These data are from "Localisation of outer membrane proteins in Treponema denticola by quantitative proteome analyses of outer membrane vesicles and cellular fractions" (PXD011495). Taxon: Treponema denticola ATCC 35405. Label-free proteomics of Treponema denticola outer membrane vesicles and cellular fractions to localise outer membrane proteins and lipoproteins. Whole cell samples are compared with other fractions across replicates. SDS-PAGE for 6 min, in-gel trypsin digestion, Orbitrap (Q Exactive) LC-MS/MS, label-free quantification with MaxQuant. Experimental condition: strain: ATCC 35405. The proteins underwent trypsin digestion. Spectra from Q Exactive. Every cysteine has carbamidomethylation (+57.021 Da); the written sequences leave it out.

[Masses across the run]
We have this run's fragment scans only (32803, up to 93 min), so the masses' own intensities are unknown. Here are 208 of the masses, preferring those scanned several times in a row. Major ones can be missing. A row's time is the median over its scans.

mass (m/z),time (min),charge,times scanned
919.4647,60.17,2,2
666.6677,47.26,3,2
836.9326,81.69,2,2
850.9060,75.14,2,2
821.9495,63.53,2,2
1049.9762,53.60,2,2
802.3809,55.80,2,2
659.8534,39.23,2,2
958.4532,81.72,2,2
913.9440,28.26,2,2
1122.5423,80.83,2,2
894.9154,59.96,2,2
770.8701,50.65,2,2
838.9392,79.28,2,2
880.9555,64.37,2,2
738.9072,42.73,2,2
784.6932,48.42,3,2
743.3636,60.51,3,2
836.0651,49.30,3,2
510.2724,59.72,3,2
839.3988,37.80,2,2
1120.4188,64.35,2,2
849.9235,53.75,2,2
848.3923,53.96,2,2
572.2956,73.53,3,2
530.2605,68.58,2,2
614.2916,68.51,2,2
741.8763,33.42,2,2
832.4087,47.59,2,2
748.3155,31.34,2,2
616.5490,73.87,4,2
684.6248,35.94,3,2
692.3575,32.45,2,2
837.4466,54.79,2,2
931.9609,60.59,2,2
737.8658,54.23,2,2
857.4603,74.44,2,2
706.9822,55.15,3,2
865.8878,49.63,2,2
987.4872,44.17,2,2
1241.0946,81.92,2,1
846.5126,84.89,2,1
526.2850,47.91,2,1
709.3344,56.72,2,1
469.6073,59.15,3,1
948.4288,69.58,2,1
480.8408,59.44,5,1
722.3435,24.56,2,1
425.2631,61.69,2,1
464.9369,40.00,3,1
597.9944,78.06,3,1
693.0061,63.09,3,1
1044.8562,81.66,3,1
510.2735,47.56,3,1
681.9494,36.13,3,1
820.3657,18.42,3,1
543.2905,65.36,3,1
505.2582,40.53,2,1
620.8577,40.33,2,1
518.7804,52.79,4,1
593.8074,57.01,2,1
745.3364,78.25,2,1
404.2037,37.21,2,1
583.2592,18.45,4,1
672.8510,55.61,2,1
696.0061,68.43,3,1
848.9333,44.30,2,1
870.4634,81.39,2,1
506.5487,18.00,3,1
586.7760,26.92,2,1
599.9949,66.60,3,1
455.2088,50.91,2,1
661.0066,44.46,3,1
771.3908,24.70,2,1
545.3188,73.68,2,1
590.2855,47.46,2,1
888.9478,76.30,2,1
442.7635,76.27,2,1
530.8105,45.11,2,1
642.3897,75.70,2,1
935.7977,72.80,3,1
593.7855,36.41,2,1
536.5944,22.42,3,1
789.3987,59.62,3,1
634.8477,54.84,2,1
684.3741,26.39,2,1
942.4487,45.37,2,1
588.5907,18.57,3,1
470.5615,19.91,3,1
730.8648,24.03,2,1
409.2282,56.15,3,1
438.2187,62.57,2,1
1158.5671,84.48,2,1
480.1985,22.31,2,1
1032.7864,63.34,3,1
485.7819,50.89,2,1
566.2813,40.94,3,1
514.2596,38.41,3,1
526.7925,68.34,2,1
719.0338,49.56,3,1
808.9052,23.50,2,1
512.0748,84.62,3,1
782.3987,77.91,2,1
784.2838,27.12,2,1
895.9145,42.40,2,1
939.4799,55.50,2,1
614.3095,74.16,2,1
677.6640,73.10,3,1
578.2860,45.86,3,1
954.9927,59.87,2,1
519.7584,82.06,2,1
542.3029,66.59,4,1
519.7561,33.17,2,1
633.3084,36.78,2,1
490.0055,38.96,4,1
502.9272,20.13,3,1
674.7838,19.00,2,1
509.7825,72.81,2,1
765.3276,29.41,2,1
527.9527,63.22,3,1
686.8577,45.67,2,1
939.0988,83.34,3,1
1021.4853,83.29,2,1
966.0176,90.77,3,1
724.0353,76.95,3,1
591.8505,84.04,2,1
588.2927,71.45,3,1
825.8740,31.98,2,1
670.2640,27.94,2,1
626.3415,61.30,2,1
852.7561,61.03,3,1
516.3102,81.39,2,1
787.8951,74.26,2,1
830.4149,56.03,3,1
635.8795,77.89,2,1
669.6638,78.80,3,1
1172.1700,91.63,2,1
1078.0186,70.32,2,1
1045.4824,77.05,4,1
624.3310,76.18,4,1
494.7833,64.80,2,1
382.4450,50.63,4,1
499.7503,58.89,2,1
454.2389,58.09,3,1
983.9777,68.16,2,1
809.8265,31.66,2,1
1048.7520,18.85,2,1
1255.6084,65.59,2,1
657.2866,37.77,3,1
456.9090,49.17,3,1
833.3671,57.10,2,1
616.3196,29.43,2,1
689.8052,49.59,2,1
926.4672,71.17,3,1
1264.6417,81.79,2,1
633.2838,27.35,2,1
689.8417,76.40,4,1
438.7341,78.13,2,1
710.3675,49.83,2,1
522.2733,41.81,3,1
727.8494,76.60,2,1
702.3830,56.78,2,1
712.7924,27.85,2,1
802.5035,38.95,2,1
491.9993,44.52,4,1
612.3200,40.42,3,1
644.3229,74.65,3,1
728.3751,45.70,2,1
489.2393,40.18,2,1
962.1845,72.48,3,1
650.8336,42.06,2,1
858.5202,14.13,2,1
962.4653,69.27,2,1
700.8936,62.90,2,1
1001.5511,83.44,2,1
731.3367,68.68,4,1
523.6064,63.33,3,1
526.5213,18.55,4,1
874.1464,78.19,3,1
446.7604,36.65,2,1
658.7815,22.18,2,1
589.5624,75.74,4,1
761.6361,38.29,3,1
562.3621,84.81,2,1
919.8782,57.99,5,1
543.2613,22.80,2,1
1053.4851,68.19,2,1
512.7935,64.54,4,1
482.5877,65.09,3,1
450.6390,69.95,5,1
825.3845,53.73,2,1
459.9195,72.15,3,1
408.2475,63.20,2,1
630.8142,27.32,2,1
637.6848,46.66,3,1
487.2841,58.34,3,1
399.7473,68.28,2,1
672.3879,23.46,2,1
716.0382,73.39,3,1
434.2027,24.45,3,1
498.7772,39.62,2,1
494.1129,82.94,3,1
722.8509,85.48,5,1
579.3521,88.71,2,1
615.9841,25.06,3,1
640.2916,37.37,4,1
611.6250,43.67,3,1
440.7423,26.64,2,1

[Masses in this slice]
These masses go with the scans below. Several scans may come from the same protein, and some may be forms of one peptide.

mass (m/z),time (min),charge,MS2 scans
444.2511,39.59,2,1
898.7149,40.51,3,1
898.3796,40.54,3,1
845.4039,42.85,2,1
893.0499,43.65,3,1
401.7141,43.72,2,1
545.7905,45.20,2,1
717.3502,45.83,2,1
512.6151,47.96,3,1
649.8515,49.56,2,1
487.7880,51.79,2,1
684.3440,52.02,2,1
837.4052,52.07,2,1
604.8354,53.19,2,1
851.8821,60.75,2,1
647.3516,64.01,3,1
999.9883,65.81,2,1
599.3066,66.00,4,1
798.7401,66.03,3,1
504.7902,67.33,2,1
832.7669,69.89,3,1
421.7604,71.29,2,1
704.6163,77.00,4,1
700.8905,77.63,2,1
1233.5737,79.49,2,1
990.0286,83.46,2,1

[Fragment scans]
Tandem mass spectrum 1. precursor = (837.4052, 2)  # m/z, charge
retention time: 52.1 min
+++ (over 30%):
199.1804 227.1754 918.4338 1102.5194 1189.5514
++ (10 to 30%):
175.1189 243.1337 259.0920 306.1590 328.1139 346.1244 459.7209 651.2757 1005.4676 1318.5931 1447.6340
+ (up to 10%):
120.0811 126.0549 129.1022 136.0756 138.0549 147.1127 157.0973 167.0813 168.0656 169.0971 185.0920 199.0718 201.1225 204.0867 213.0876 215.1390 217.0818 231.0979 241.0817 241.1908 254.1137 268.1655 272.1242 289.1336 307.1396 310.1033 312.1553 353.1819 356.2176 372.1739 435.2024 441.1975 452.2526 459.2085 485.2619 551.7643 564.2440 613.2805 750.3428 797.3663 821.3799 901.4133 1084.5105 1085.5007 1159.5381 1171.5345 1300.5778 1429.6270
Peaks accounted for: y1 175.1189, y2 306.1590, y3 435.2024, y4 564.2440, y5 651.2757, y6 750.3428, y7 821.3799, y8 918.4338, y8^2 459.7209, y9 1005.4676, y10 1102.5194, y10^2 551.7643, y11 1189.5514, y12 1318.5931, y13 1447.6340, b2 227.1754, b3 356.2176, b4 485.2619, y2-17 289.1336, y8-17 901.4133, y10-18 1084.5105, y10-17 1085.5007, y11-18 1171.5345, y12-18 1300.5778, y13-18 1429.6270, a2 199.1804, SP-28 internal 157.0973, SP-18 internal 167.0813, PA internal 169.0971, SP internal 185.0920, ES-18 internal 199.0718, IE-28 internal 215.1390, ES internal 217.0818, EE-28 internal 231.0979, EE-18 internal 241.0817, IE internal 243.1337, SPS-18 internal 254.1137, EE internal 259.0920, PAV internal 268.1655, SPS internal 272.1242, EES-18 internal 328.1139, EES internal 346.1244, PSPA internal 353.1819, IEE internal 372.1739, PSPAV internal 452.2526, IEES internal 459.2085, PAVSEE internal 613.2805
Suggested sequence: LIEESPSPAVSEEMR - 0.99
From: biotin carboxylase (accC, Q73Q53)

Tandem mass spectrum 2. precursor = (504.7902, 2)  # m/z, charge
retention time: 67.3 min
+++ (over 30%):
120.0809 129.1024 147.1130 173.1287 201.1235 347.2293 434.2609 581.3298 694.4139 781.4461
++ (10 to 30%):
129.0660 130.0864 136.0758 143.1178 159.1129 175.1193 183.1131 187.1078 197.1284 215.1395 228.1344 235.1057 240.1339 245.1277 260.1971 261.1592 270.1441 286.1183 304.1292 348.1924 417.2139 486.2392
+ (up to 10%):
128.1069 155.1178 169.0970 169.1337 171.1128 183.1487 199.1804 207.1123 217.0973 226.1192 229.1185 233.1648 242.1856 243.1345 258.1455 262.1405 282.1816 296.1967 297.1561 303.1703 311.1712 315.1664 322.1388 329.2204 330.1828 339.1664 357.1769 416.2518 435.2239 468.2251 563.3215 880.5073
Peaks accounted for: y1 147.1130, y2 260.1971, y3 347.2293, y4 434.2609, y5 581.3298, y6 694.4139, y7 781.4461, y8 880.5073, b2 129.0660, b3 228.1344, b4 315.1664, y1-18 129.1024, y1-17 130.0864, y2-18 242.1856, y3-18 329.2204, y4-18 416.2518, y5-18 563.3215, b4-18 297.1561, AV-28 internal 143.1178, VS-28 internal 159.1129, VS-18 internal 169.0970, AV internal 171.1128, SL-28 internal 173.1287, SL-18 internal 183.1131, VS internal 187.1078, SL internal 201.1235, FS-28 internal 207.1123, FS-18 internal 217.0973, LF-28 internal 233.1648, FS internal 235.1057, AVS-18 internal 240.1339, AVS internal 258.1455, LF internal 261.1592, FSS-18 internal 304.1292, FSS internal 322.1388, SLF-18 internal 330.1828, SLF internal 348.1924, SLFS internal 435.2239, F immonium 120.0809
Suggested sequence: GAVSLFSSLK - 0.99
From: biotin carboxylase (accC, Q73Q53)

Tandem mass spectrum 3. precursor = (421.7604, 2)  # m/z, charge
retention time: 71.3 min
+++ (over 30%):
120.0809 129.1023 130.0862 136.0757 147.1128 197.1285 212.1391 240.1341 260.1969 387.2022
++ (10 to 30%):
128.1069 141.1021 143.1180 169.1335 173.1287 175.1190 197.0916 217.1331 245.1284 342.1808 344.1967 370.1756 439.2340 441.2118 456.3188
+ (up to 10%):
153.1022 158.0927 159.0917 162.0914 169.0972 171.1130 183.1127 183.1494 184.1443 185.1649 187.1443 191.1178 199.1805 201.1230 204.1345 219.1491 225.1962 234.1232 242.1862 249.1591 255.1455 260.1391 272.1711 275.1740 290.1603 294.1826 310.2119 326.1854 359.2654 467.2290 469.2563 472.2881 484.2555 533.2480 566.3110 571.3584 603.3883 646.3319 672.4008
Peaks accounted for: y1 147.1128, y2 260.1969, y3 359.2654, y4 456.3188, y5 603.3883, b2 240.1341, b3 387.2022, b4 484.2555, y1-18 129.1023, y1-17 130.0862, y2-18 242.1862, b3-17 370.1756, b4-17 467.2290, a2 212.1391, PV-28 internal 169.1335, PV internal 197.1285, FP-28 internal 217.1331, FP internal 245.1284, PVI internal 310.2119, FPV internal 344.1967, F immonium 120.0809
Suggested sequence: [+26.0157]-VNFPVIK - 0.90
From: Protein HflC (TDE_1333, Q73N23)

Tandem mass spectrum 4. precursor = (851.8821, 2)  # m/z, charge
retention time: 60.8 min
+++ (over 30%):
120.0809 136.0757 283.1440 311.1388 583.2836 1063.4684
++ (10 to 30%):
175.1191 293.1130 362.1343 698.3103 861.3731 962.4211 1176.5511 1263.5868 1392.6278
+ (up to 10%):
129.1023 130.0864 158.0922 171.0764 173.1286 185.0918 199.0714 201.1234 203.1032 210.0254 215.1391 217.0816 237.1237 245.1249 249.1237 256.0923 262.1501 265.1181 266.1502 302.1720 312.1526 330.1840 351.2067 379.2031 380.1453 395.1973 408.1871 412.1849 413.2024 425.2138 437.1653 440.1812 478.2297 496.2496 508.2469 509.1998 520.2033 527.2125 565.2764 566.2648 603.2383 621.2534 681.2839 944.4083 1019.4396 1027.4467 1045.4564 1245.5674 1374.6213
Peaks accounted for: y1 175.1191, y2 262.1501, y3 425.2138, y4 496.2496, y5 583.2836, y6 698.3103, y7 861.3731, y8 962.4211, y9 1063.4684, y10 1176.5511, y11 1263.5868, y12 1392.6278, b2 311.1388, b3 440.1812, b4 527.2125, y1-17 158.0922, y2-17 245.1249, y3-17 408.1871, y5-18 565.2764, y6-17 681.2839, y8-18 944.4083, y9-18 1045.4564, y11-18 1245.5674, y12-18 1374.6213, b4-18 509.1998, a2 283.1440, a3 412.1849, SL-28 internal 173.1286, TT-18 internal 185.0918, ES-18 internal 199.0714, SL internal 201.1234, TT internal 203.1032, LT internal 215.1391, ES internal 217.0816, TY-28 internal 237.1237, TY internal 265.1181, YE internal 293.1130, SLT internal 302.1720, YES-18 internal 362.1343, YES internal 380.1453, YDSA internal 437.1653, F immonium 120.0809, Y immonium 136.0757
Suggested sequence: FYESLTTYDSAYSR - 0.99
From: Protein HflC (TDE_1333, Q73N23)

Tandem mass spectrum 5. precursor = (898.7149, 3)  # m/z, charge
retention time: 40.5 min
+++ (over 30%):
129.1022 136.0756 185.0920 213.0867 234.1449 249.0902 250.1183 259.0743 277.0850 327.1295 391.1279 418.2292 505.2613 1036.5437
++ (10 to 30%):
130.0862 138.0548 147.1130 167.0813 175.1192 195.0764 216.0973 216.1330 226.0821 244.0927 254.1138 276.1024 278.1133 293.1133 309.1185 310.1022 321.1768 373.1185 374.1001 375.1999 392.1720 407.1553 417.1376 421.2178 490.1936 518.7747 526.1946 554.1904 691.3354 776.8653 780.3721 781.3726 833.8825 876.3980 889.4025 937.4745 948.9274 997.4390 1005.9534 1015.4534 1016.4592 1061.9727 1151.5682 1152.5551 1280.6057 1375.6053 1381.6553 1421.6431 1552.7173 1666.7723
Peaks accounted for: y1 147.1130, y2 234.1449, y3 321.1768, y4 418.2292, y5 505.2613, y7 781.3726, y8 937.4745, y9 1036.5437, y9^2 518.7747, y10 1151.5682, y11 1280.6057, y12 1381.6553, y12^2 691.3354, y14 1552.7173, y14^2 776.8653, y15 1666.7723, y15^2 833.8825, y17^2 948.9274, y18^2 1005.9534, b2 277.0850, b3 391.1279, b4 554.1904, y1-18 129.1022, y1-17 130.0862, y2-18 216.1330, y16-18^2 889.4025, y18-17^2 997.4390, b2-64 213.0867, b2-18 259.0743, b3-64 327.1295, b3-18 373.1185, b3-17 374.1001, b4-64 490.1936, a2 249.0902, a4 526.1946, SP-18 internal 167.0813, SP internal 185.0920, NT internal 216.0973, EN-18 internal 226.0821, EN internal 244.0927, NY-28 internal 250.1183, NY internal 278.1133, YE internal 293.1133, ENY internal 407.1553, Y immonium 136.0756
Suggested sequence: M[+15.9949]ENYENTENGNTEDVRFESPSSK at M+1 - 0.99
From: Protein HflC (TDE_1333, Q73N23)

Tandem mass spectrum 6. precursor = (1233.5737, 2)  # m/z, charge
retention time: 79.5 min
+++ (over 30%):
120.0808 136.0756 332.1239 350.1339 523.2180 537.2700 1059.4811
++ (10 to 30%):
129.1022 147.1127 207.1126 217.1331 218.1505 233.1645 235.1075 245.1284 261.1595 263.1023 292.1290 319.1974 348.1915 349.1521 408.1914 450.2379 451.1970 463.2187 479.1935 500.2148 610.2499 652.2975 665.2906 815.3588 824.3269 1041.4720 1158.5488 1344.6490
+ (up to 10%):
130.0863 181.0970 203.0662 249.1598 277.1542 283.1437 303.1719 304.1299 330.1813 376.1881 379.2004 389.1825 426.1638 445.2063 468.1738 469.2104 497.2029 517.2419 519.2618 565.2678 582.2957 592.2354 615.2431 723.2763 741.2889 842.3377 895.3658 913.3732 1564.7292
Peaks accounted for: y1 147.1127, y2 218.1505, y3 319.1974, y4 450.2379, y5 537.2700, y6 652.2975, y7 815.3588, y9 1059.4811, y10 1158.5488, y12 1344.6490, y14 1564.7292, b2 263.1023, b3 350.1339, b4 497.2029, y1-18 129.1022, y1-17 130.0863, y5-18 519.2618, y9-18 1041.4720, b3-18 332.1239, b4-18 479.1935, a2 235.1075, a4 469.2104, DS internal 203.0662, PF-28 internal 217.1331, FL-28 internal 233.1645, PF internal 245.1284, LY-28 internal 249.1598, FL internal 261.1595, LY internal 277.1542, YQ internal 292.1290, MTA internal 304.1299, SFL-18 internal 330.1813, SFL internal 348.1915, YQG internal 349.1521, PFY internal 408.1914, FYD internal 426.1638, DSFL internal 463.2187, PFYD internal 523.2180, PFYDS internal 610.2499, PFYDSM internal 741.2889, F immonium 120.0808, Y immonium 136.0756
Suggested sequence: FDSFLYQGYSVVPFYDSMTAK at M+1 - 0.99
From: biotin carboxylase (accC, Q73Q53)

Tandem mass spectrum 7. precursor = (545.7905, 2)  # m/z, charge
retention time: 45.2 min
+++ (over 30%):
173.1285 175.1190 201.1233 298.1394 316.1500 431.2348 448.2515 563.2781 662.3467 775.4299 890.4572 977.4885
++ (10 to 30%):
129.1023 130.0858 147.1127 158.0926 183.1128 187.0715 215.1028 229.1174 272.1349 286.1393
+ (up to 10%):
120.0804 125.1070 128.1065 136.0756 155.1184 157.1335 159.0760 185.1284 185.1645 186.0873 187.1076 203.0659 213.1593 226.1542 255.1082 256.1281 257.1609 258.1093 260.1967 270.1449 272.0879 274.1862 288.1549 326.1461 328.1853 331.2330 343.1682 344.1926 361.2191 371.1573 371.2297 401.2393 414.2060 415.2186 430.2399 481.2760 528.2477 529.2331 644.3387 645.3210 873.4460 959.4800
Peaks accounted for: y1 175.1190, y2 274.1862, y3 361.2191, y4 448.2515, y5 563.2781, y6 662.3467, y7 775.4299, y8 890.4572, y9 977.4885, b2 201.1233, b3 316.1500, y1-17 158.0926, y2-17 257.1609, y3-17 344.1926, y4-18 430.2399, y6-18 644.3387, y6-17 645.3210, y9-18 959.4800, b2-18 183.1128, b3-18 298.1394, a2 173.1285, a3 288.1549, IV-28 internal 185.1645, SV internal 187.1076, SD internal 203.0659, IV internal 213.1593, VD internal 215.1028, DI internal 229.1174, DIV internal 328.1853, SDIV internal 415.2186
Suggested sequence: LSDIVDSSVR - 0.99
From: Protein HflC (TDE_1333, Q73N23)

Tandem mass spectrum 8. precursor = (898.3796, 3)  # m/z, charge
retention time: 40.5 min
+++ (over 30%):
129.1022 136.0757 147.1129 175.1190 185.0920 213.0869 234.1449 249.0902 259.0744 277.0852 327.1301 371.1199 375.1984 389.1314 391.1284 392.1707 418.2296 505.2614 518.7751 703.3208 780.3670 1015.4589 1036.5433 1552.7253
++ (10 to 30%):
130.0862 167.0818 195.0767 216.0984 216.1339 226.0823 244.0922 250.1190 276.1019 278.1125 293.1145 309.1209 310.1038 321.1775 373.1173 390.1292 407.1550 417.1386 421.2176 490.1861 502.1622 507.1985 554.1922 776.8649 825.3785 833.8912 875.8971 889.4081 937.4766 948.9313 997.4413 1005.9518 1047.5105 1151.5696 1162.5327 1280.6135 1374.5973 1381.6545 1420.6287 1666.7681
Peaks accounted for: y1 147.1129, y2 234.1449, y3 321.1775, y4 418.2296, y5 505.2614, y8 937.4766, y9 1036.5433, y9^2 518.7751, y10 1151.5696, y11 1280.6135, y12 1381.6545, y14 1552.7253, y14^2 776.8649, y15 1666.7681, y15^2 833.8912, y17^2 948.9313, y18^2 1005.9518, b2 277.0852, b3 391.1284, b4 554.1922, y1-18 129.1022, y1-17 130.0862, y2-18 216.1339, y15-17^2 825.3785, y16-18^2 889.4081, y18-17^2 997.4413, b2-64 213.0869, b2-18 259.0744, b3-64 327.1301, b3-18 373.1173, a2 249.0902, SP-18 internal 167.0818, SP internal 185.0920, NT internal 216.0984, EN-18 internal 226.0823, EN internal 244.0922, NY-28 internal 250.1190, NY internal 278.1125, YE internal 293.1145, ENY internal 407.1550, Y immonium 136.0757
Suggested sequence: M[+15.9949]ENYENTENGNTEDVRFESPSSK - 0.99
From: Protein HflC (TDE_1333, Q73N23)

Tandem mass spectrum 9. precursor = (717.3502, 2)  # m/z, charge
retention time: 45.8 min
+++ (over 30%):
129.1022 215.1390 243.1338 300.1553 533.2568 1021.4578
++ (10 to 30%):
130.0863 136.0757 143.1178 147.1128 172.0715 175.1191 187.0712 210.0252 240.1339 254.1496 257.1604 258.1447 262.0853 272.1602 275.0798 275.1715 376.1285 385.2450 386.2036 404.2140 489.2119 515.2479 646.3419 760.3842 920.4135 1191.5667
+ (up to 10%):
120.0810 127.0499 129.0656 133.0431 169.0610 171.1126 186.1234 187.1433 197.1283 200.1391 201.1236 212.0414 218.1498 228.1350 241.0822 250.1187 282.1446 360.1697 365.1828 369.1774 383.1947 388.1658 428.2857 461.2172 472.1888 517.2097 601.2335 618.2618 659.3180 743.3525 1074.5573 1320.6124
Peaks accounted for: y1 147.1128, y2 275.1715, y3 404.2140, y4 533.2568, y5 646.3419, y6 760.3842, y7 920.4135, y8 1021.4578, y10 1191.5667, y11 1320.6124, b2 243.1338, b3 300.1553, y1-18 129.1022, y1-17 130.0863, y2-18 257.1604, y2-17 258.1447, y3-18 386.2036, y4-18 515.2479, y6-17 743.3525, b3-18 282.1446, a2 215.1390, a3 272.1602, GI-28 internal 143.1178, EG-18 internal 169.0610, GI internal 171.1126, EG internal 187.0712, NI-28 internal 200.1391, NI internal 228.1350, TC internal 262.0853, CN internal 275.0798, TCN internal 376.1285, CNI internal 388.1658, ITCN internal 489.2119, CNIE internal 517.2097, C(cam) immonium 133.0431
Suggested sequence: IEGITCNIEEQK - 0.99
From: biotin carboxylase (accC, Q73Q53)

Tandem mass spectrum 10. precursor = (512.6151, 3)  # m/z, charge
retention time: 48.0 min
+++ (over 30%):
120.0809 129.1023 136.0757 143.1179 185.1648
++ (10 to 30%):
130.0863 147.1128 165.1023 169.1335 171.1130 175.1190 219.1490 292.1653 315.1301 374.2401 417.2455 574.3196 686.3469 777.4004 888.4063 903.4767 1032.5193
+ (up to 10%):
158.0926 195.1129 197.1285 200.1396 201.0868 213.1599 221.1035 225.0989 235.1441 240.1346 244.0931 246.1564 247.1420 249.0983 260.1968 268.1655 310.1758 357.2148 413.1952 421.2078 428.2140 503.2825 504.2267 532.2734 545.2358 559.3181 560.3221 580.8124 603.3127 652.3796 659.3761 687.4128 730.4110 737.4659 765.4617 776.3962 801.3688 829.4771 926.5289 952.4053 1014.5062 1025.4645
Peaks accounted for: y1 147.1128, y2 260.1968, y3 374.2401, y4 503.2825, y5 574.3196, y8 903.4767, y9 1032.5193, y10^2 580.8124, b2 213.1599, y1-18 129.1023, y1-17 130.0863, y3-17 357.2148, y9-18 1014.5062, a2 185.1648, AEN internal 315.1301, YKE internal 421.2078, LAEN internal 428.2140, Y immonium 136.0757
Suggested sequence: IVYKESELAENLK - 0.99
From: biotin carboxylase (accC, Q73Q53)

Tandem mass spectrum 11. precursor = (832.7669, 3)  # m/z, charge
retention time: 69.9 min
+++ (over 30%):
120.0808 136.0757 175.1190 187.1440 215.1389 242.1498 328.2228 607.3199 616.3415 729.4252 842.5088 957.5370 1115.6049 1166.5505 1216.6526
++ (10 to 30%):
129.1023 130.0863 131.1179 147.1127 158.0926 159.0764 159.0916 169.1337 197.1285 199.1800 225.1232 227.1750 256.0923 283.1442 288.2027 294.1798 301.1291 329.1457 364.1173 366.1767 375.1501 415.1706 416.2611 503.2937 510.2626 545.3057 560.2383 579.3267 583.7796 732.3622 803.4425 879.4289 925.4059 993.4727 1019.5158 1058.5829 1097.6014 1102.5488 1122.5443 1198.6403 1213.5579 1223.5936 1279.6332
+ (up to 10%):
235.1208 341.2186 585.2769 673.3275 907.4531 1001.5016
Peaks accounted for: y1 175.1190, y2 288.2027, y3 416.2611, y4 545.3057, y5 616.3415, y6 729.4252, y7 842.5088, y8 957.5370, y9 1058.5829, y10 1115.6049, y11 1216.6526, b2 242.1498, b3 341.2186, b5 607.3199, b7 803.4425, b9 1019.5158, b9^2 510.2626, b10 1166.5505, b10^2 583.7796, b11 1279.6332, y1-17 158.0926, y10-18 1097.6014, y11-18 1198.6403, b2-17 225.1232, b9-18 1001.5016, b10-64 1102.5488, a5 579.3267, TG internal 159.0764, PV-28 internal 169.1337, IT-28 internal 187.1440, PV internal 197.1285, II-28 internal 199.1800, IT internal 215.1389, II internal 227.1750, HP internal 235.1208, AEQ internal 329.1457, SEM[+15.9949] internal 364.1173, VEH internal 366.1767, TGTD internal 375.1501, PVSEM[+15.9949] internal 560.2383, PVSEM[+15.9949]I internal 673.3275
Suggested sequence: IQVEHPVSEM[+15.9949]ITGTDIIAEQIR at M+1 - 0.99
From: biotin carboxylase (accC, Q73Q53)

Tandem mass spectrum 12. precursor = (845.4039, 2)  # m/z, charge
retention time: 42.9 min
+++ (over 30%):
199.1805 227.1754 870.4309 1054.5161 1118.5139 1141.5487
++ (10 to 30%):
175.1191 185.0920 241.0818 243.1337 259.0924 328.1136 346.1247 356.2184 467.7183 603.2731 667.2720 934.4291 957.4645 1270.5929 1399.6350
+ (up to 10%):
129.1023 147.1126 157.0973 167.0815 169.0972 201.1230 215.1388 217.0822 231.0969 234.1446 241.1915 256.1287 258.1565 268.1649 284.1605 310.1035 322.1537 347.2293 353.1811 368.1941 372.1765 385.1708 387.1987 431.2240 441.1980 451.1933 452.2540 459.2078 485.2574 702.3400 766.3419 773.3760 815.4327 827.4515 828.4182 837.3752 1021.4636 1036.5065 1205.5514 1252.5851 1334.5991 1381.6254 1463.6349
Against scan 1, this peptide measures about 16.00 Da heavier. The peaks in common include that scan's b2, b3, b4 and y1. Shifted by that mass: that scan's y2 to 322.1537, y3 to 451.1933, y5 to 667.2720, y6 to 766.3419, y7 to 837.3752.
Peaks accounted for: y1 175.1191, y2 322.1537, y3 451.1933, y5 667.2720, y6 766.3419, y7 837.3752, y8 934.4291, y8^2 467.7183, y9 1021.4636, y10 1118.5139, y11 1205.5514, y11^2 603.2731, y12 1334.5991, y13 1463.6349, b2 227.1754, b3 356.2184, b4 485.2574, y2-64 258.1565, y3-64 387.1987, y6-64 702.3400, y7-64 773.3760, y8-64 870.4309, y8-17^2 459.2078, y9-64 957.4645, y10-64 1054.5161, y11-64 1141.5487, y12-64 1270.5929, y13-64 1399.6350, a2 199.1805, SPA internal 256.1287, PAV internal 268.1649, EES-18 internal 328.1136, EES internal 346.1247, PSPA internal 353.1811, IEE internal 372.1765, PSPAV internal 452.2540
Suggested sequence: LIEESPSPAVSEEM[+15.9949]R - 0.99
From: biotin carboxylase (accC, Q73Q53)

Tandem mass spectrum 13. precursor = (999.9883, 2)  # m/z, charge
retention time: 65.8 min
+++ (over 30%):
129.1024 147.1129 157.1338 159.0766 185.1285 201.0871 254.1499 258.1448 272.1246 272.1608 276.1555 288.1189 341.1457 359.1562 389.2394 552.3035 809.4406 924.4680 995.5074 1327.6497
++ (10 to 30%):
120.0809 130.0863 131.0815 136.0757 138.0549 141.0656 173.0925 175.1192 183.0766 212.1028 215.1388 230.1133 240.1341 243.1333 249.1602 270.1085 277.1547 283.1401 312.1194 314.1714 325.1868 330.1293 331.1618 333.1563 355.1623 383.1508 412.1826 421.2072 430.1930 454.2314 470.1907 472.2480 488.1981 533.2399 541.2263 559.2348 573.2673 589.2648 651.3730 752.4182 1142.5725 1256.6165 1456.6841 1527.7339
Peaks accounted for: y1 147.1129, y2 276.1555, y3 389.2394, y4 552.3035, y5 651.3730, y6 752.4182, y7 809.4406, y8 924.4680, y9 995.5074, y10 1142.5725, y11 1256.6165, y12 1327.6497, y13 1456.6841, y14 1527.7339, b2 185.1285, b3 272.1608, y1-18 129.1024, y1-17 130.0863, y2-18 258.1448, b3-18 254.1499, b4-18 325.1868, b5-18 454.2314, a2 157.1338, AS-28 internal 131.0815, AS-18 internal 141.0656, AS internal 159.0766, AE-28 internal 173.0925, AE-18 internal 183.0766, AE internal 201.0871, ASA-18 internal 212.1028, IE-28 internal 215.1388, ASA internal 230.1133, IE internal 243.1333, YI-28 internal 249.1602, SAE-18 internal 270.1085, AEA internal 272.1246, YI internal 277.1547, SAE internal 288.1189, EAE-18 internal 312.1194, EAE internal 330.1293, ANF internal 333.1563, ASAE internal 359.1562, GTVY internal 421.2072, F immonium 120.0809, Y immonium 136.0757
Suggested sequence: IASAEAEANFADGTVYIEK - 0.99
From: biotin carboxylase (accC, Q73Q53)

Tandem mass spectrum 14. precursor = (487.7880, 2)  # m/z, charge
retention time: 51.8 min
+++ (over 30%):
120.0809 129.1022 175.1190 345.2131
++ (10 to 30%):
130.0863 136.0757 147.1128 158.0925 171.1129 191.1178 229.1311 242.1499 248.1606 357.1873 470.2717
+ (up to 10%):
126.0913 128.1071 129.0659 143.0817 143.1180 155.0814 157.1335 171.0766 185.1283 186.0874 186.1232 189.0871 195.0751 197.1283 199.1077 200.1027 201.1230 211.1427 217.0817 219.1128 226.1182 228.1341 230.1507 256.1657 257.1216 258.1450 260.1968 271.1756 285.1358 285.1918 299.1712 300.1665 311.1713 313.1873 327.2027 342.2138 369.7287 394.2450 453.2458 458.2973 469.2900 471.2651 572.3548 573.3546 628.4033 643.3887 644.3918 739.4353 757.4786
Peaks accounted for: y1 147.1128, y2 248.1606, y3 345.2131, y4 458.2973, y6 628.4033, b2 219.1128, y1-18 129.1022, y1-17 130.0863, y2-18 230.1507, y3-18 327.2027, y7-17 739.4353, y7-18^2 369.7287, a2 191.1178, GI-28 internal 143.1180, QG-28 internal 158.0925, GI internal 171.1129, QG internal 186.0874, PT internal 199.1077, AQ internal 200.1027, LP internal 211.1427, QGI internal 299.1712, F immonium 120.0809
Suggested sequence: FAQGILPTK - 0.99
From: biotin carboxylase (accC, Q73Q53)

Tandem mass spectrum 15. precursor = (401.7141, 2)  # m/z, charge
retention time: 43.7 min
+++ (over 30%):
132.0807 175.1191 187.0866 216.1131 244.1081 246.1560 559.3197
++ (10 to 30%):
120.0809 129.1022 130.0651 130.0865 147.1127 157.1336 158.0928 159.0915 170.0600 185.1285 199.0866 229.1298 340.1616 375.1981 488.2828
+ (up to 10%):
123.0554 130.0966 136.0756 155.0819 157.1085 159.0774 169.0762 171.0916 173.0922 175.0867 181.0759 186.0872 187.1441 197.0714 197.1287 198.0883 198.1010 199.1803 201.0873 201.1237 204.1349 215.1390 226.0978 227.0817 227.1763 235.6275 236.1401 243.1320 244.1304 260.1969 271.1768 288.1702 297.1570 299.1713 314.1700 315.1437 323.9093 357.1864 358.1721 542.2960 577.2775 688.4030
Peaks accounted for: y1 175.1191, y2 246.1560, y3 375.1981, y4 488.2828, y5 559.3197, b2 244.1081, b3 315.1437, y1-18 157.1085, y1-17 158.0928, y2-17 229.1298, y3-18 357.1864, y3-17 358.1721, y5-17 542.2960, b2-18 226.0978, a2 216.1131, AI-28 internal 157.1336, EA-28 internal 173.0922, AI internal 185.1285, EA internal 201.0873, IE-28 internal 215.1390, IE internal 243.1320, AIE internal 314.1700, W immonium 159.0915
Suggested sequence: GWAIEAR - 0.99
From: biotin carboxylase (accC, Q73Q53)

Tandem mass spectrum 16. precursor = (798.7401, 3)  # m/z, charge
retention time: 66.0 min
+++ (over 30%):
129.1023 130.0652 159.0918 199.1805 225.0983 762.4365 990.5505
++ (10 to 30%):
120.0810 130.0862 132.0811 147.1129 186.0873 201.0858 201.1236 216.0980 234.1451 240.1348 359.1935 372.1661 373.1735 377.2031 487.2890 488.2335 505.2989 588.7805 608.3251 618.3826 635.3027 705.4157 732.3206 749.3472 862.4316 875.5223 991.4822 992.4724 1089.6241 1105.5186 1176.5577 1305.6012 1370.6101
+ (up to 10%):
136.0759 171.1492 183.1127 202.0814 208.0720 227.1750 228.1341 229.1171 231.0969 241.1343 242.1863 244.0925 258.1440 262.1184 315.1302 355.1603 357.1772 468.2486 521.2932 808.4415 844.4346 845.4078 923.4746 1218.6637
Peaks accounted for: y1 147.1129, y3 377.2031, y4 505.2989, y5 618.3826, y6 705.4157, y7 762.4365, y8 875.5223, y9 990.5505, y10 1089.6241, y11 1218.6637, b3 359.1935, b4 488.2335, b5 635.3027, b6 749.3472, b7 862.4316, b8 991.4822, b9 1105.5186, b10 1176.5577, b10^2 588.7805, b11 1305.6012, b15^2 845.4078, y1-18 129.1023, y1-17 130.0862, y2-18 258.1440, y4-18 487.2890, b6-17 732.3206, SL-18 internal 183.1127, NA internal 186.0873, AE internal 201.0858, SL internal 201.1236, EN-28 internal 216.0980, NL internal 228.1341, EV internal 229.1171, TE internal 231.0969, LK internal 242.1863, EN internal 244.0925, FN internal 262.1184, ENA internal 315.1302, NLE internal 357.1772, DLGS internal 373.1735, F immonium 120.0810
Suggested sequence: KTEEFNLENAEVDLGSLKTEK - 0.99
From: Protein HflC (TDE_1333, Q73N23)

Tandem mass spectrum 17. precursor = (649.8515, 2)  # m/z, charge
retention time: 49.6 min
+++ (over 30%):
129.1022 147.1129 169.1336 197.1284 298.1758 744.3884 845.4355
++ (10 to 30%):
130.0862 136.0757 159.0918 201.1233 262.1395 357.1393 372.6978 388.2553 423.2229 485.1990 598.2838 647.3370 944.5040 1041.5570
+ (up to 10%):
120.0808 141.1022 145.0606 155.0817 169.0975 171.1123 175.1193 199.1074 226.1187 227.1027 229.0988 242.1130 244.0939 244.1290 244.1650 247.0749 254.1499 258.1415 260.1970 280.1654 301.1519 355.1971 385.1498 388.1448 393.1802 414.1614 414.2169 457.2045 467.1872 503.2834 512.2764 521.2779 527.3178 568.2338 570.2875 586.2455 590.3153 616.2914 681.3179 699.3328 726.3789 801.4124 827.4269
Peaks accounted for: y1 147.1129, y2 260.1970, y4 388.2553, y5 503.2834, y6 590.3153, y7 647.3370, y8 744.3884, y8^2 372.6978, y9 845.4355, y9^2 423.2229, y10 944.5040, y11 1041.5570, y11^2 521.2779, b2 145.0606, b3 258.1415, b4 355.1971, y1-18 129.1022, y1-17 130.0862, y8-18 726.3789, y9-18 827.4269, y9-18^2 414.2169, y11-18^2 512.2764, PG internal 155.0817, PV-28 internal 169.1336, GL internal 171.1123, PV internal 197.1284, TP internal 199.1074, VT internal 201.1233, PGS internal 242.1130, DGA internal 244.0939, PVT-18 internal 280.1654, PVT internal 298.1758, PGSD internal 357.1393, PGSDG internal 414.1614, PGSDGA internal 485.1990
Suggested sequence: SGLPVTPGSDGAIK - 0.99
From: biotin carboxylase (accC, Q73Q53)

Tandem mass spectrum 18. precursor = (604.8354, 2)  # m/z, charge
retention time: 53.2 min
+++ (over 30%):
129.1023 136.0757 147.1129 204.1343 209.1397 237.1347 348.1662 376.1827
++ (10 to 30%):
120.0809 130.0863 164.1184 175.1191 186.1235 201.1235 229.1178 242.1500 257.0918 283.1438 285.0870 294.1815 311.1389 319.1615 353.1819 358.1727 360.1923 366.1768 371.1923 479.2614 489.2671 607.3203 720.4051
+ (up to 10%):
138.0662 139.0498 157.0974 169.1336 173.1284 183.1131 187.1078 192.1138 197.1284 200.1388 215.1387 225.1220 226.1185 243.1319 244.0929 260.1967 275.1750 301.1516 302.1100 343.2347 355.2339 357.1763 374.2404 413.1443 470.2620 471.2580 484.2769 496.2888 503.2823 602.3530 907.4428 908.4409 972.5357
Peaks accounted for: y1 147.1129, y2 204.1343, y3 319.1615, y4 376.1827, y5 489.2671, y6 602.3530, y9 972.5357, b2 237.1347, b3 366.1768, b4 479.2614, b5 607.3203, b6 720.4051, y1-18 129.1023, y1-17 130.0863, y2-18 186.1235, y2-17 187.1078, y3-18 301.1516, y4-18 358.1727, b3-18 348.1662, a2 209.1397, VE-28 internal 201.1235, EL-28 internal 215.1387, EL-18 internal 225.1220, VE internal 229.1178, LQ internal 242.1500, EL internal 243.1319, ELQ-18 internal 353.1819, LQI internal 355.2339, ELQ internal 371.1923, VELQ internal 470.2620, ELQI internal 484.2769
Suggested sequence: HVELQILGN[+0.9840]GK - 0.99
From: biotin carboxylase (accC, Q73Q53)

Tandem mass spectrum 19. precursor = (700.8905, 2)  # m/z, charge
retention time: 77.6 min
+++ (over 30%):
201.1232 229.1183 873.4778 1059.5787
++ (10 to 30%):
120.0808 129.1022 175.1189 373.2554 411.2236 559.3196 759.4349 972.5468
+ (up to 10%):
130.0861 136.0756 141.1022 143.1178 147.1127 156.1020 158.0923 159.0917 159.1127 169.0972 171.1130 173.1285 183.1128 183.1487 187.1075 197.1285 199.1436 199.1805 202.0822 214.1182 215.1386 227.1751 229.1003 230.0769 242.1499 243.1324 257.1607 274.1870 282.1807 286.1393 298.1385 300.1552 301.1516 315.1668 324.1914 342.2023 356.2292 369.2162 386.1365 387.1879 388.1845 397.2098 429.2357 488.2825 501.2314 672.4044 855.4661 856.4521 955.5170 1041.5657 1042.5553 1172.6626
Peaks accounted for: y1 175.1189, y2 274.1870, y3 373.2554, y4 488.2825, y5 559.3196, y6 672.4044, y7 759.4349, y8 873.4778, y9 972.5468, y10 1059.5787, y11 1172.6626, b2 229.1183, b3 342.2023, b4 429.2357, y1-17 158.0923, y2-17 257.1607, y3-17 356.2292, y8-18 855.4661, y8-17 856.4521, y9-17 955.5170, y10-18 1041.5657, y10-17 1042.5553, b3-18 324.1914, b4-18 411.2236, a2 201.1232, SV-28 internal 159.1127, SV-18 internal 169.0972, SV internal 187.1075, VV internal 199.1436, II-28 internal 199.1805, NS internal 202.0822, VN internal 214.1182, II internal 227.1751, ADV internal 286.1393, LAD internal 300.1552, SVN internal 301.1516, NSL internal 315.1668, SLAD internal 387.1879, SVNS internal 388.1845
Suggested sequence: DIISVNSLADVVR - 0.99
From: Protein HflC (TDE_1333, Q73N23)

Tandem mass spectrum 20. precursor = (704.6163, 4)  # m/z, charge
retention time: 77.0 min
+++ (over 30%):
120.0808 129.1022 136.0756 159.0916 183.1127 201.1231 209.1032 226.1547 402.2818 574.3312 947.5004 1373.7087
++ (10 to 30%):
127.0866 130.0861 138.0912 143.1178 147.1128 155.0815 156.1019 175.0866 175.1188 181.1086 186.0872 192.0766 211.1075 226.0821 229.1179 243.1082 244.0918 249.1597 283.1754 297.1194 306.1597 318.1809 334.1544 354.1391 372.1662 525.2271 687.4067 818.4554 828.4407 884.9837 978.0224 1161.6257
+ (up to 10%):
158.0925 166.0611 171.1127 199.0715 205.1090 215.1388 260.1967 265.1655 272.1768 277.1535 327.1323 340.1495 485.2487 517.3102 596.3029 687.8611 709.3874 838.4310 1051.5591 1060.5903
Peaks accounted for: y1 175.1188, y3 402.2818, y4 517.3102, y5 574.3312, y6 687.4067, y7 818.4554, y8 947.5004, y9 1060.5903, y10 1161.6257, y12 1373.7087, y15^2 828.4407, y16^2 884.9837, y17^2 978.0224, y18^2 1051.5591, b2 229.1179, y1-17 158.0925, b2-18 211.1075, b3-18 340.1495, b5-18 525.2271, a2 201.1231, GP-28 internal 127.0866, GL-28 internal 143.1178, GP internal 155.0815, GL internal 171.1127, NA internal 186.0872, TI internal 215.1388, EN-18 internal 226.0821, PK internal 226.1547, NAG internal 243.1082, EN internal 244.0918, GPK internal 283.1754, FW-28 internal 306.1597, GLF internal 318.1809, FW internal 334.1544, F immonium 120.0808, W immonium 159.0916
Suggested sequence: EVENAGLFWIGPKPDTIEMLGDKVR at M+1 - 0.90 or EVEN[+0.9840]AGLFWIGPKPDTIEMLGDKVR - 0.05
The 1 Da shift has two readings: isotope or deamidation.
From: biotin carboxylase (accC, Q73Q53)

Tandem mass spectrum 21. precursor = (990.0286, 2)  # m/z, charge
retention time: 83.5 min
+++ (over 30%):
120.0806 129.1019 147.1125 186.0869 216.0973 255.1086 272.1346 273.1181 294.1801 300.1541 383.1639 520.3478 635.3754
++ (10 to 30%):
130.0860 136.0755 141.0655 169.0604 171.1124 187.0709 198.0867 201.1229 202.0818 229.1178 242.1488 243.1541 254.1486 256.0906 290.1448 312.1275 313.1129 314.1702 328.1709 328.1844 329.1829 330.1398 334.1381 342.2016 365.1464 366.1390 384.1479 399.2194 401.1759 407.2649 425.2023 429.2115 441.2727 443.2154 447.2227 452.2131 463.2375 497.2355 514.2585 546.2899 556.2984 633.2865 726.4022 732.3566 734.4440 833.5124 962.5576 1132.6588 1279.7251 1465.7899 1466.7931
Peaks accounted for: y1 147.1125, y2 294.1801, y3 407.2649, y4 520.3478, y5 635.3754, y6 734.4440, y7 833.5124, y8 962.5576, y10 1132.6588, y11 1279.7251, y13 1465.7899, b2 186.0869, b3 273.1181, b4 401.1759, b5 514.2585, y1-18 129.1019, y1-17 130.0860, b2-17 169.0604, b3-18 255.1086, b3-17 256.0906, b4-18 383.1639, b4-17 384.1479, b5-17 497.2355, LG internal 171.1124, GE internal 187.0709, SQ-18 internal 198.0867, EV-28 internal 201.1229, NS internal 202.0818, SQ internal 216.0973, EV internal 229.1178, QL internal 242.1488, LGE internal 300.1541, NSQ-18 internal 312.1275, VVD internal 314.1702, EVV internal 328.1844, SQL internal 329.1829, NSQ internal 330.1398, GEF internal 334.1381, LEV internal 342.2016, LEVV internal 441.2727, EVVD internal 443.2154, LGEF internal 447.2227, F immonium 120.0806, y13 iso1 1466.7931
Suggested sequence: ANSQLGEFGLEVVDLIFK - 0.99
From: Protein HflC (TDE_1333, Q73N23)

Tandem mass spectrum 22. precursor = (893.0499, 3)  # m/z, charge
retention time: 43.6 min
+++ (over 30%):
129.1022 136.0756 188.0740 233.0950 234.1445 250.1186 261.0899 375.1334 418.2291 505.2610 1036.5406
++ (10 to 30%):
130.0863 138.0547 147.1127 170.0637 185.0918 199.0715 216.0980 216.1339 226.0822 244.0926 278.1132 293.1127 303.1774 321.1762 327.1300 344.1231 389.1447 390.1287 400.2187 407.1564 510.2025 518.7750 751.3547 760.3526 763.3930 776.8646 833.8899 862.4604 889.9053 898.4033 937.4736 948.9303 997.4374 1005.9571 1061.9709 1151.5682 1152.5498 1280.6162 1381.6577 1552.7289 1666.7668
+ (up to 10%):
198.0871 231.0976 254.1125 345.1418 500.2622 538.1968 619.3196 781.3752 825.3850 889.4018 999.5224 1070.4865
Relative to scan 8, this peptide measures about 15.99 Da lighter. Recurring here: scan 8's y11, y12, y14, y14^2, y15, y15^2, y17^2 and y18^2. Moved by the same mass: that scan's b2 to 261.0899, b3 to 375.1334, b4 to 538.1968.
Peaks accounted for: y1 147.1127, y2 234.1445, y3 321.1762, y4 418.2291, y5 505.2610, y7 781.3752, y8 937.4736, y9 1036.5406, y9^2 518.7750, y10 1151.5682, y11 1280.6162, y12 1381.6577, y14 1552.7289, y14^2 776.8646, y15 1666.7668, y15^2 833.8899, y16^2 898.4033, y17^2 948.9303, y18^2 1005.9571, b2 261.0899, b3 375.1334, b4 538.1968, y1-18 129.1022, y1-17 130.0863, y2-18 216.1339, y4-18 400.2187, y16-18^2 889.4018, y18-17^2 997.4374, a2 233.0950, a4 510.2025, SP internal 185.0918, NT-18 internal 198.0871, NT internal 216.0980, EN-18 internal 226.0822, TE internal 231.0976, EN internal 244.0926, NY-28 internal 250.1186, NY internal 278.1132, YE internal 293.1127, ENT-18 internal 327.1300, ENT internal 345.1418, ENY-18 internal 389.1447, ENY internal 407.1564, Y immonium 136.0756, y16-18^2 iso1 889.9053
Suggested sequence: MENYENTENGNTEDVRFESPSSK - 0.99
From: Protein HflC (TDE_1333, Q73N23)

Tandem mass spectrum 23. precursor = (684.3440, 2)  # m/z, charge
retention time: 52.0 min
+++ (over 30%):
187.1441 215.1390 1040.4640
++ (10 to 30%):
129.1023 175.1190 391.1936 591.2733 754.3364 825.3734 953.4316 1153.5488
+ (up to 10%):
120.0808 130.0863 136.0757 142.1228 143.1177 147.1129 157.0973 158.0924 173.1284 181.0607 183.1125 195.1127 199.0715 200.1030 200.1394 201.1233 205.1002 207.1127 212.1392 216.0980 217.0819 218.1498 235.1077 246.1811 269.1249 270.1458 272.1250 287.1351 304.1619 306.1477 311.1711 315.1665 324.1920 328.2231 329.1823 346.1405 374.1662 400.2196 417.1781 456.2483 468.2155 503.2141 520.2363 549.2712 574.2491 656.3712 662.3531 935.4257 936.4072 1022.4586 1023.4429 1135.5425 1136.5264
Peaks accounted for: y1 175.1190, y2 304.1619, y3 391.1936, y4 520.2363, y5 591.2733, y6 754.3364, y7 825.3734, y8 953.4316, y9 1040.4640, y10 1153.5488, b2 215.1390, b3 328.2231, y1-17 158.0924, y2-17 287.1351, y3-17 374.1662, y4-17 503.2141, y5-17 574.2491, y8-18 935.4257, y8-17 936.4072, y8-18^2 468.2155, y9-18 1022.4586, y9-17 1023.4429, y10-18 1135.5425, y10-17 1136.5264, a2 187.1441, LS-28 internal 173.1284, LS-18 internal 183.1125, ES-18 internal 199.0715, QA internal 200.1030, LS internal 201.1233, AY-28 internal 207.1127, SQ internal 216.0980, ES internal 217.0819, AY internal 235.1077, LSQ-18 internal 311.1711, LSQ internal 329.1823, LSQA internal 400.2196, Y immonium 136.0757
Suggested sequence: TILSQAYAESER - 0.99
From: Protein HflC (TDE_1333, Q73N23)

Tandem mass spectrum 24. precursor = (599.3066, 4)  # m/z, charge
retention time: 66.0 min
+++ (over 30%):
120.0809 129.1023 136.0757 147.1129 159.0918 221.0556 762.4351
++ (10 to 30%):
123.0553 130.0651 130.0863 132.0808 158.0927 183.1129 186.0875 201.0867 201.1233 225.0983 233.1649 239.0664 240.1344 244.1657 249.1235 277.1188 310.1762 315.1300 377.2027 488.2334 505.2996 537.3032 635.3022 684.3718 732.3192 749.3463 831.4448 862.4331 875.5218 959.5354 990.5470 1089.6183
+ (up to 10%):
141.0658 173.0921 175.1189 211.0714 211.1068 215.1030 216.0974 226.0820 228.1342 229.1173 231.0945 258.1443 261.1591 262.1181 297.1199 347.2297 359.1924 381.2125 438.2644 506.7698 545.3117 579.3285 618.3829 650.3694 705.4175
The same neutral mass as scan 16, at another charge and at about the same time. Shared peaks include that scan's y3, y4, y5, y6, y7, y8, y9 and y10.
Peaks accounted for: y1 147.1129, y3 377.2027, y4 505.2996, y5 618.3829, y6 705.4175, y7 762.4351, y8 875.5218, y8^2 438.2644, y9 990.5470, y10 1089.6183, y10^2 545.3117, b3 359.1924, b4 488.2334, b5 635.3022, b6 749.3463, b7 862.4331, y1-18 129.1023, y1-17 130.0863, y2-18 258.1443, b6-17 732.3192, ENA-18 internal 297.1199, ENA internal 315.1300, F immonium 120.0809
Suggested sequence: KTEEFNLENAEVDLGSLKTEK - 0.99
From: Protein HflC (TDE_1333, Q73N23)

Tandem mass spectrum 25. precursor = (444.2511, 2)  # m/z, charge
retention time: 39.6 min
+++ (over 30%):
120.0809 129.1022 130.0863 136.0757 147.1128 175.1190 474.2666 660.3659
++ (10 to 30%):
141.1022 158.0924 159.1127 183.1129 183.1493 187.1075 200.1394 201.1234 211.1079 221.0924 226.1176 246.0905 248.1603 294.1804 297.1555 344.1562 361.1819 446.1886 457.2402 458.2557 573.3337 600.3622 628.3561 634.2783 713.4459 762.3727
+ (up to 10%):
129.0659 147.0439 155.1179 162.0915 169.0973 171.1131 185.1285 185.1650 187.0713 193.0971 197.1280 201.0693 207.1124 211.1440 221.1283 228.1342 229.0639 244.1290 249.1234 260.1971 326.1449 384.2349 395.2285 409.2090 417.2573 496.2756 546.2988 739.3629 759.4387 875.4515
Peaks accounted for: y1 175.1190, y3 361.1819, y4 474.2666, y5 573.3337, y6 660.3659, y7 759.4387, b2 129.0659, b3 228.1342, y1-17 158.0924, y3-17 344.1562, y4-17 457.2402, b4-18 297.1555, a3 200.1394
Suggested sequence: GAVSVLGER - 0.99
From: biotin carboxylase (accC, Q73Q53)

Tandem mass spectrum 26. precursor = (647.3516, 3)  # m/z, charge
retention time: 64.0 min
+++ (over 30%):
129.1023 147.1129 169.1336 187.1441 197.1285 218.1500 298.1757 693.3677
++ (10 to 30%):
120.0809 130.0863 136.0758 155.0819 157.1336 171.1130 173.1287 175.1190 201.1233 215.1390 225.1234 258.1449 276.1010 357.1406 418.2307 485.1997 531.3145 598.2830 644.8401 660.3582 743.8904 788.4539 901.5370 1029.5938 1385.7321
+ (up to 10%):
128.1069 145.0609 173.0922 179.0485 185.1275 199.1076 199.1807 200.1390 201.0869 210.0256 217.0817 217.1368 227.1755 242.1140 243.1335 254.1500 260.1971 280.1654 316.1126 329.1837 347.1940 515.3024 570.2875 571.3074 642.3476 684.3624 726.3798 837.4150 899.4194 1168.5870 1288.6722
Against scan 17, this peptide measures about 641.34 Da heavier. The peaks in common include scan 17's b2, b3 and y1. Moved by the same mass, divided by the ion's charge: that scan's y2 to 901.5370 (y8 here), y4 to 1029.5938 (y10 here), y7 to 1288.6722 (y13 here), y8 to 1385.7321 (y14 here), y8^2 to 693.3677 (y14^2 here).
Peaks accounted for: y1 147.1129, y2 218.1500, y3 347.1940, y4 418.2307, y5 531.3145, y6 660.3582, y7 788.4539, y8 901.5370, y10 1029.5938, y10^2 515.3024, y13 1288.6722, y13^2 644.8401, y14 1385.7321, y14^2 693.3677, y15^2 743.8904, b2 145.0609, b3 258.1449, y1-18 129.1023, y1-17 130.0863, y2-18 200.1390, y2-17 201.1233, y3-18 329.1837, y6-18 642.3476, y14-18^2 684.3624, PGS internal 242.1140, PVT-18 internal 280.1654, PVT internal 298.1757, PGSD internal 357.1406, PGSDGA internal 485.1997
Suggested sequence: SGLPVTPGSDGAIKELAEAK - 0.99
From: biotin carboxylase (accC, Q73Q53)

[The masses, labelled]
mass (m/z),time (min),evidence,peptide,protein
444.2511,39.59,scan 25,GAVSVLGER,accC
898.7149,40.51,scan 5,M[+15.9949]ENYENTENGNTEDVRFESPSSK at M+1,Protein HflC (Q73N23)
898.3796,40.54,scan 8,M[+15.9949]ENYENTENGNTEDVRFESPSSK,Protein HflC (Q73N23)
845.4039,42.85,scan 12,LIEESPSPAVSEEM[+15.9949]R,accC
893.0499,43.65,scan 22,MENYENTENGNTEDVRFESPSSK,Protein HflC (Q73N23)
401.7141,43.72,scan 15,GWAIEAR,accC
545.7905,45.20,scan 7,LSDIVDSSVR,Protein HflC (Q73N23)
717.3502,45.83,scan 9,IEGITCNIEEQK,accC
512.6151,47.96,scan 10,IVYKESELAENLK,accC
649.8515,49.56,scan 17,SGLPVTPGSDGAIK,accC
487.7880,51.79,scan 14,FAQGILPTK,accC
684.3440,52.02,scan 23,TILSQAYAESER,Protein HflC (Q73N23)
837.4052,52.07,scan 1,LIEESPSPAVSEEMR,accC
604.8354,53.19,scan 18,HVELQILGN[+0.9840]GK,accC
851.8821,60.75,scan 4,FYESLTTYDSAYSR,Protein HflC (Q73N23)
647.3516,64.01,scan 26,SGLPVTPGSDGAIKELAEAK,accC
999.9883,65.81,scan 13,IASAEAEANFADGTVYIEK,accC
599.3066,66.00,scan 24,KTEEFNLENAEVDLGSLKTEK,Protein HflC (Q73N23)
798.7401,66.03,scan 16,KTEEFNLENAEVDLGSLKTEK,Protein HflC (Q73N23)
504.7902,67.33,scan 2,GAVSLFSSLK,accC
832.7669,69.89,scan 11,IQVEHPVSEM[+15.9949]ITGTDIIAEQIR at M+1,accC
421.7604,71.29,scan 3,[+26.0157]-VNFPVIK,Protein HflC (Q73N23)
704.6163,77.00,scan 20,EVENAGLFWIGPKPDTIEMLGDKVR at M+1,accC
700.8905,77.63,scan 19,DIISVNSLADVVR,Protein HflC (Q73N23)
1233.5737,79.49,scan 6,FDSFLYQGYSVVPFYDSMTAK at M+1,accC
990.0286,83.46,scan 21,ANSQLGEFGLEVVDLIFK,Protein HflC (Q73N23)

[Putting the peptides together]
- Scans 1, 2, 6, 9, 10, 11, 12, 13, 14, 15, 17, 18, 20, 25 and 26: 14 peptides of biotin carboxylase (accC, Q73Q53). These scans cover residues 94-118, 126-145, 170-201, 208-227, 238-252, 258-267, 292-313, 322-337, 359-379 and 403-414 of its 439 residues.
- Scans 3, 4, 5, 7, 8, 16, 19, 21, 22, 23 and 24: 8 peptides of Protein HflC (TDE_1333, Q73N23). These scans cover residues 1-23, 134-170, 180-207, 221-238 and 286-297 of its 354 residues.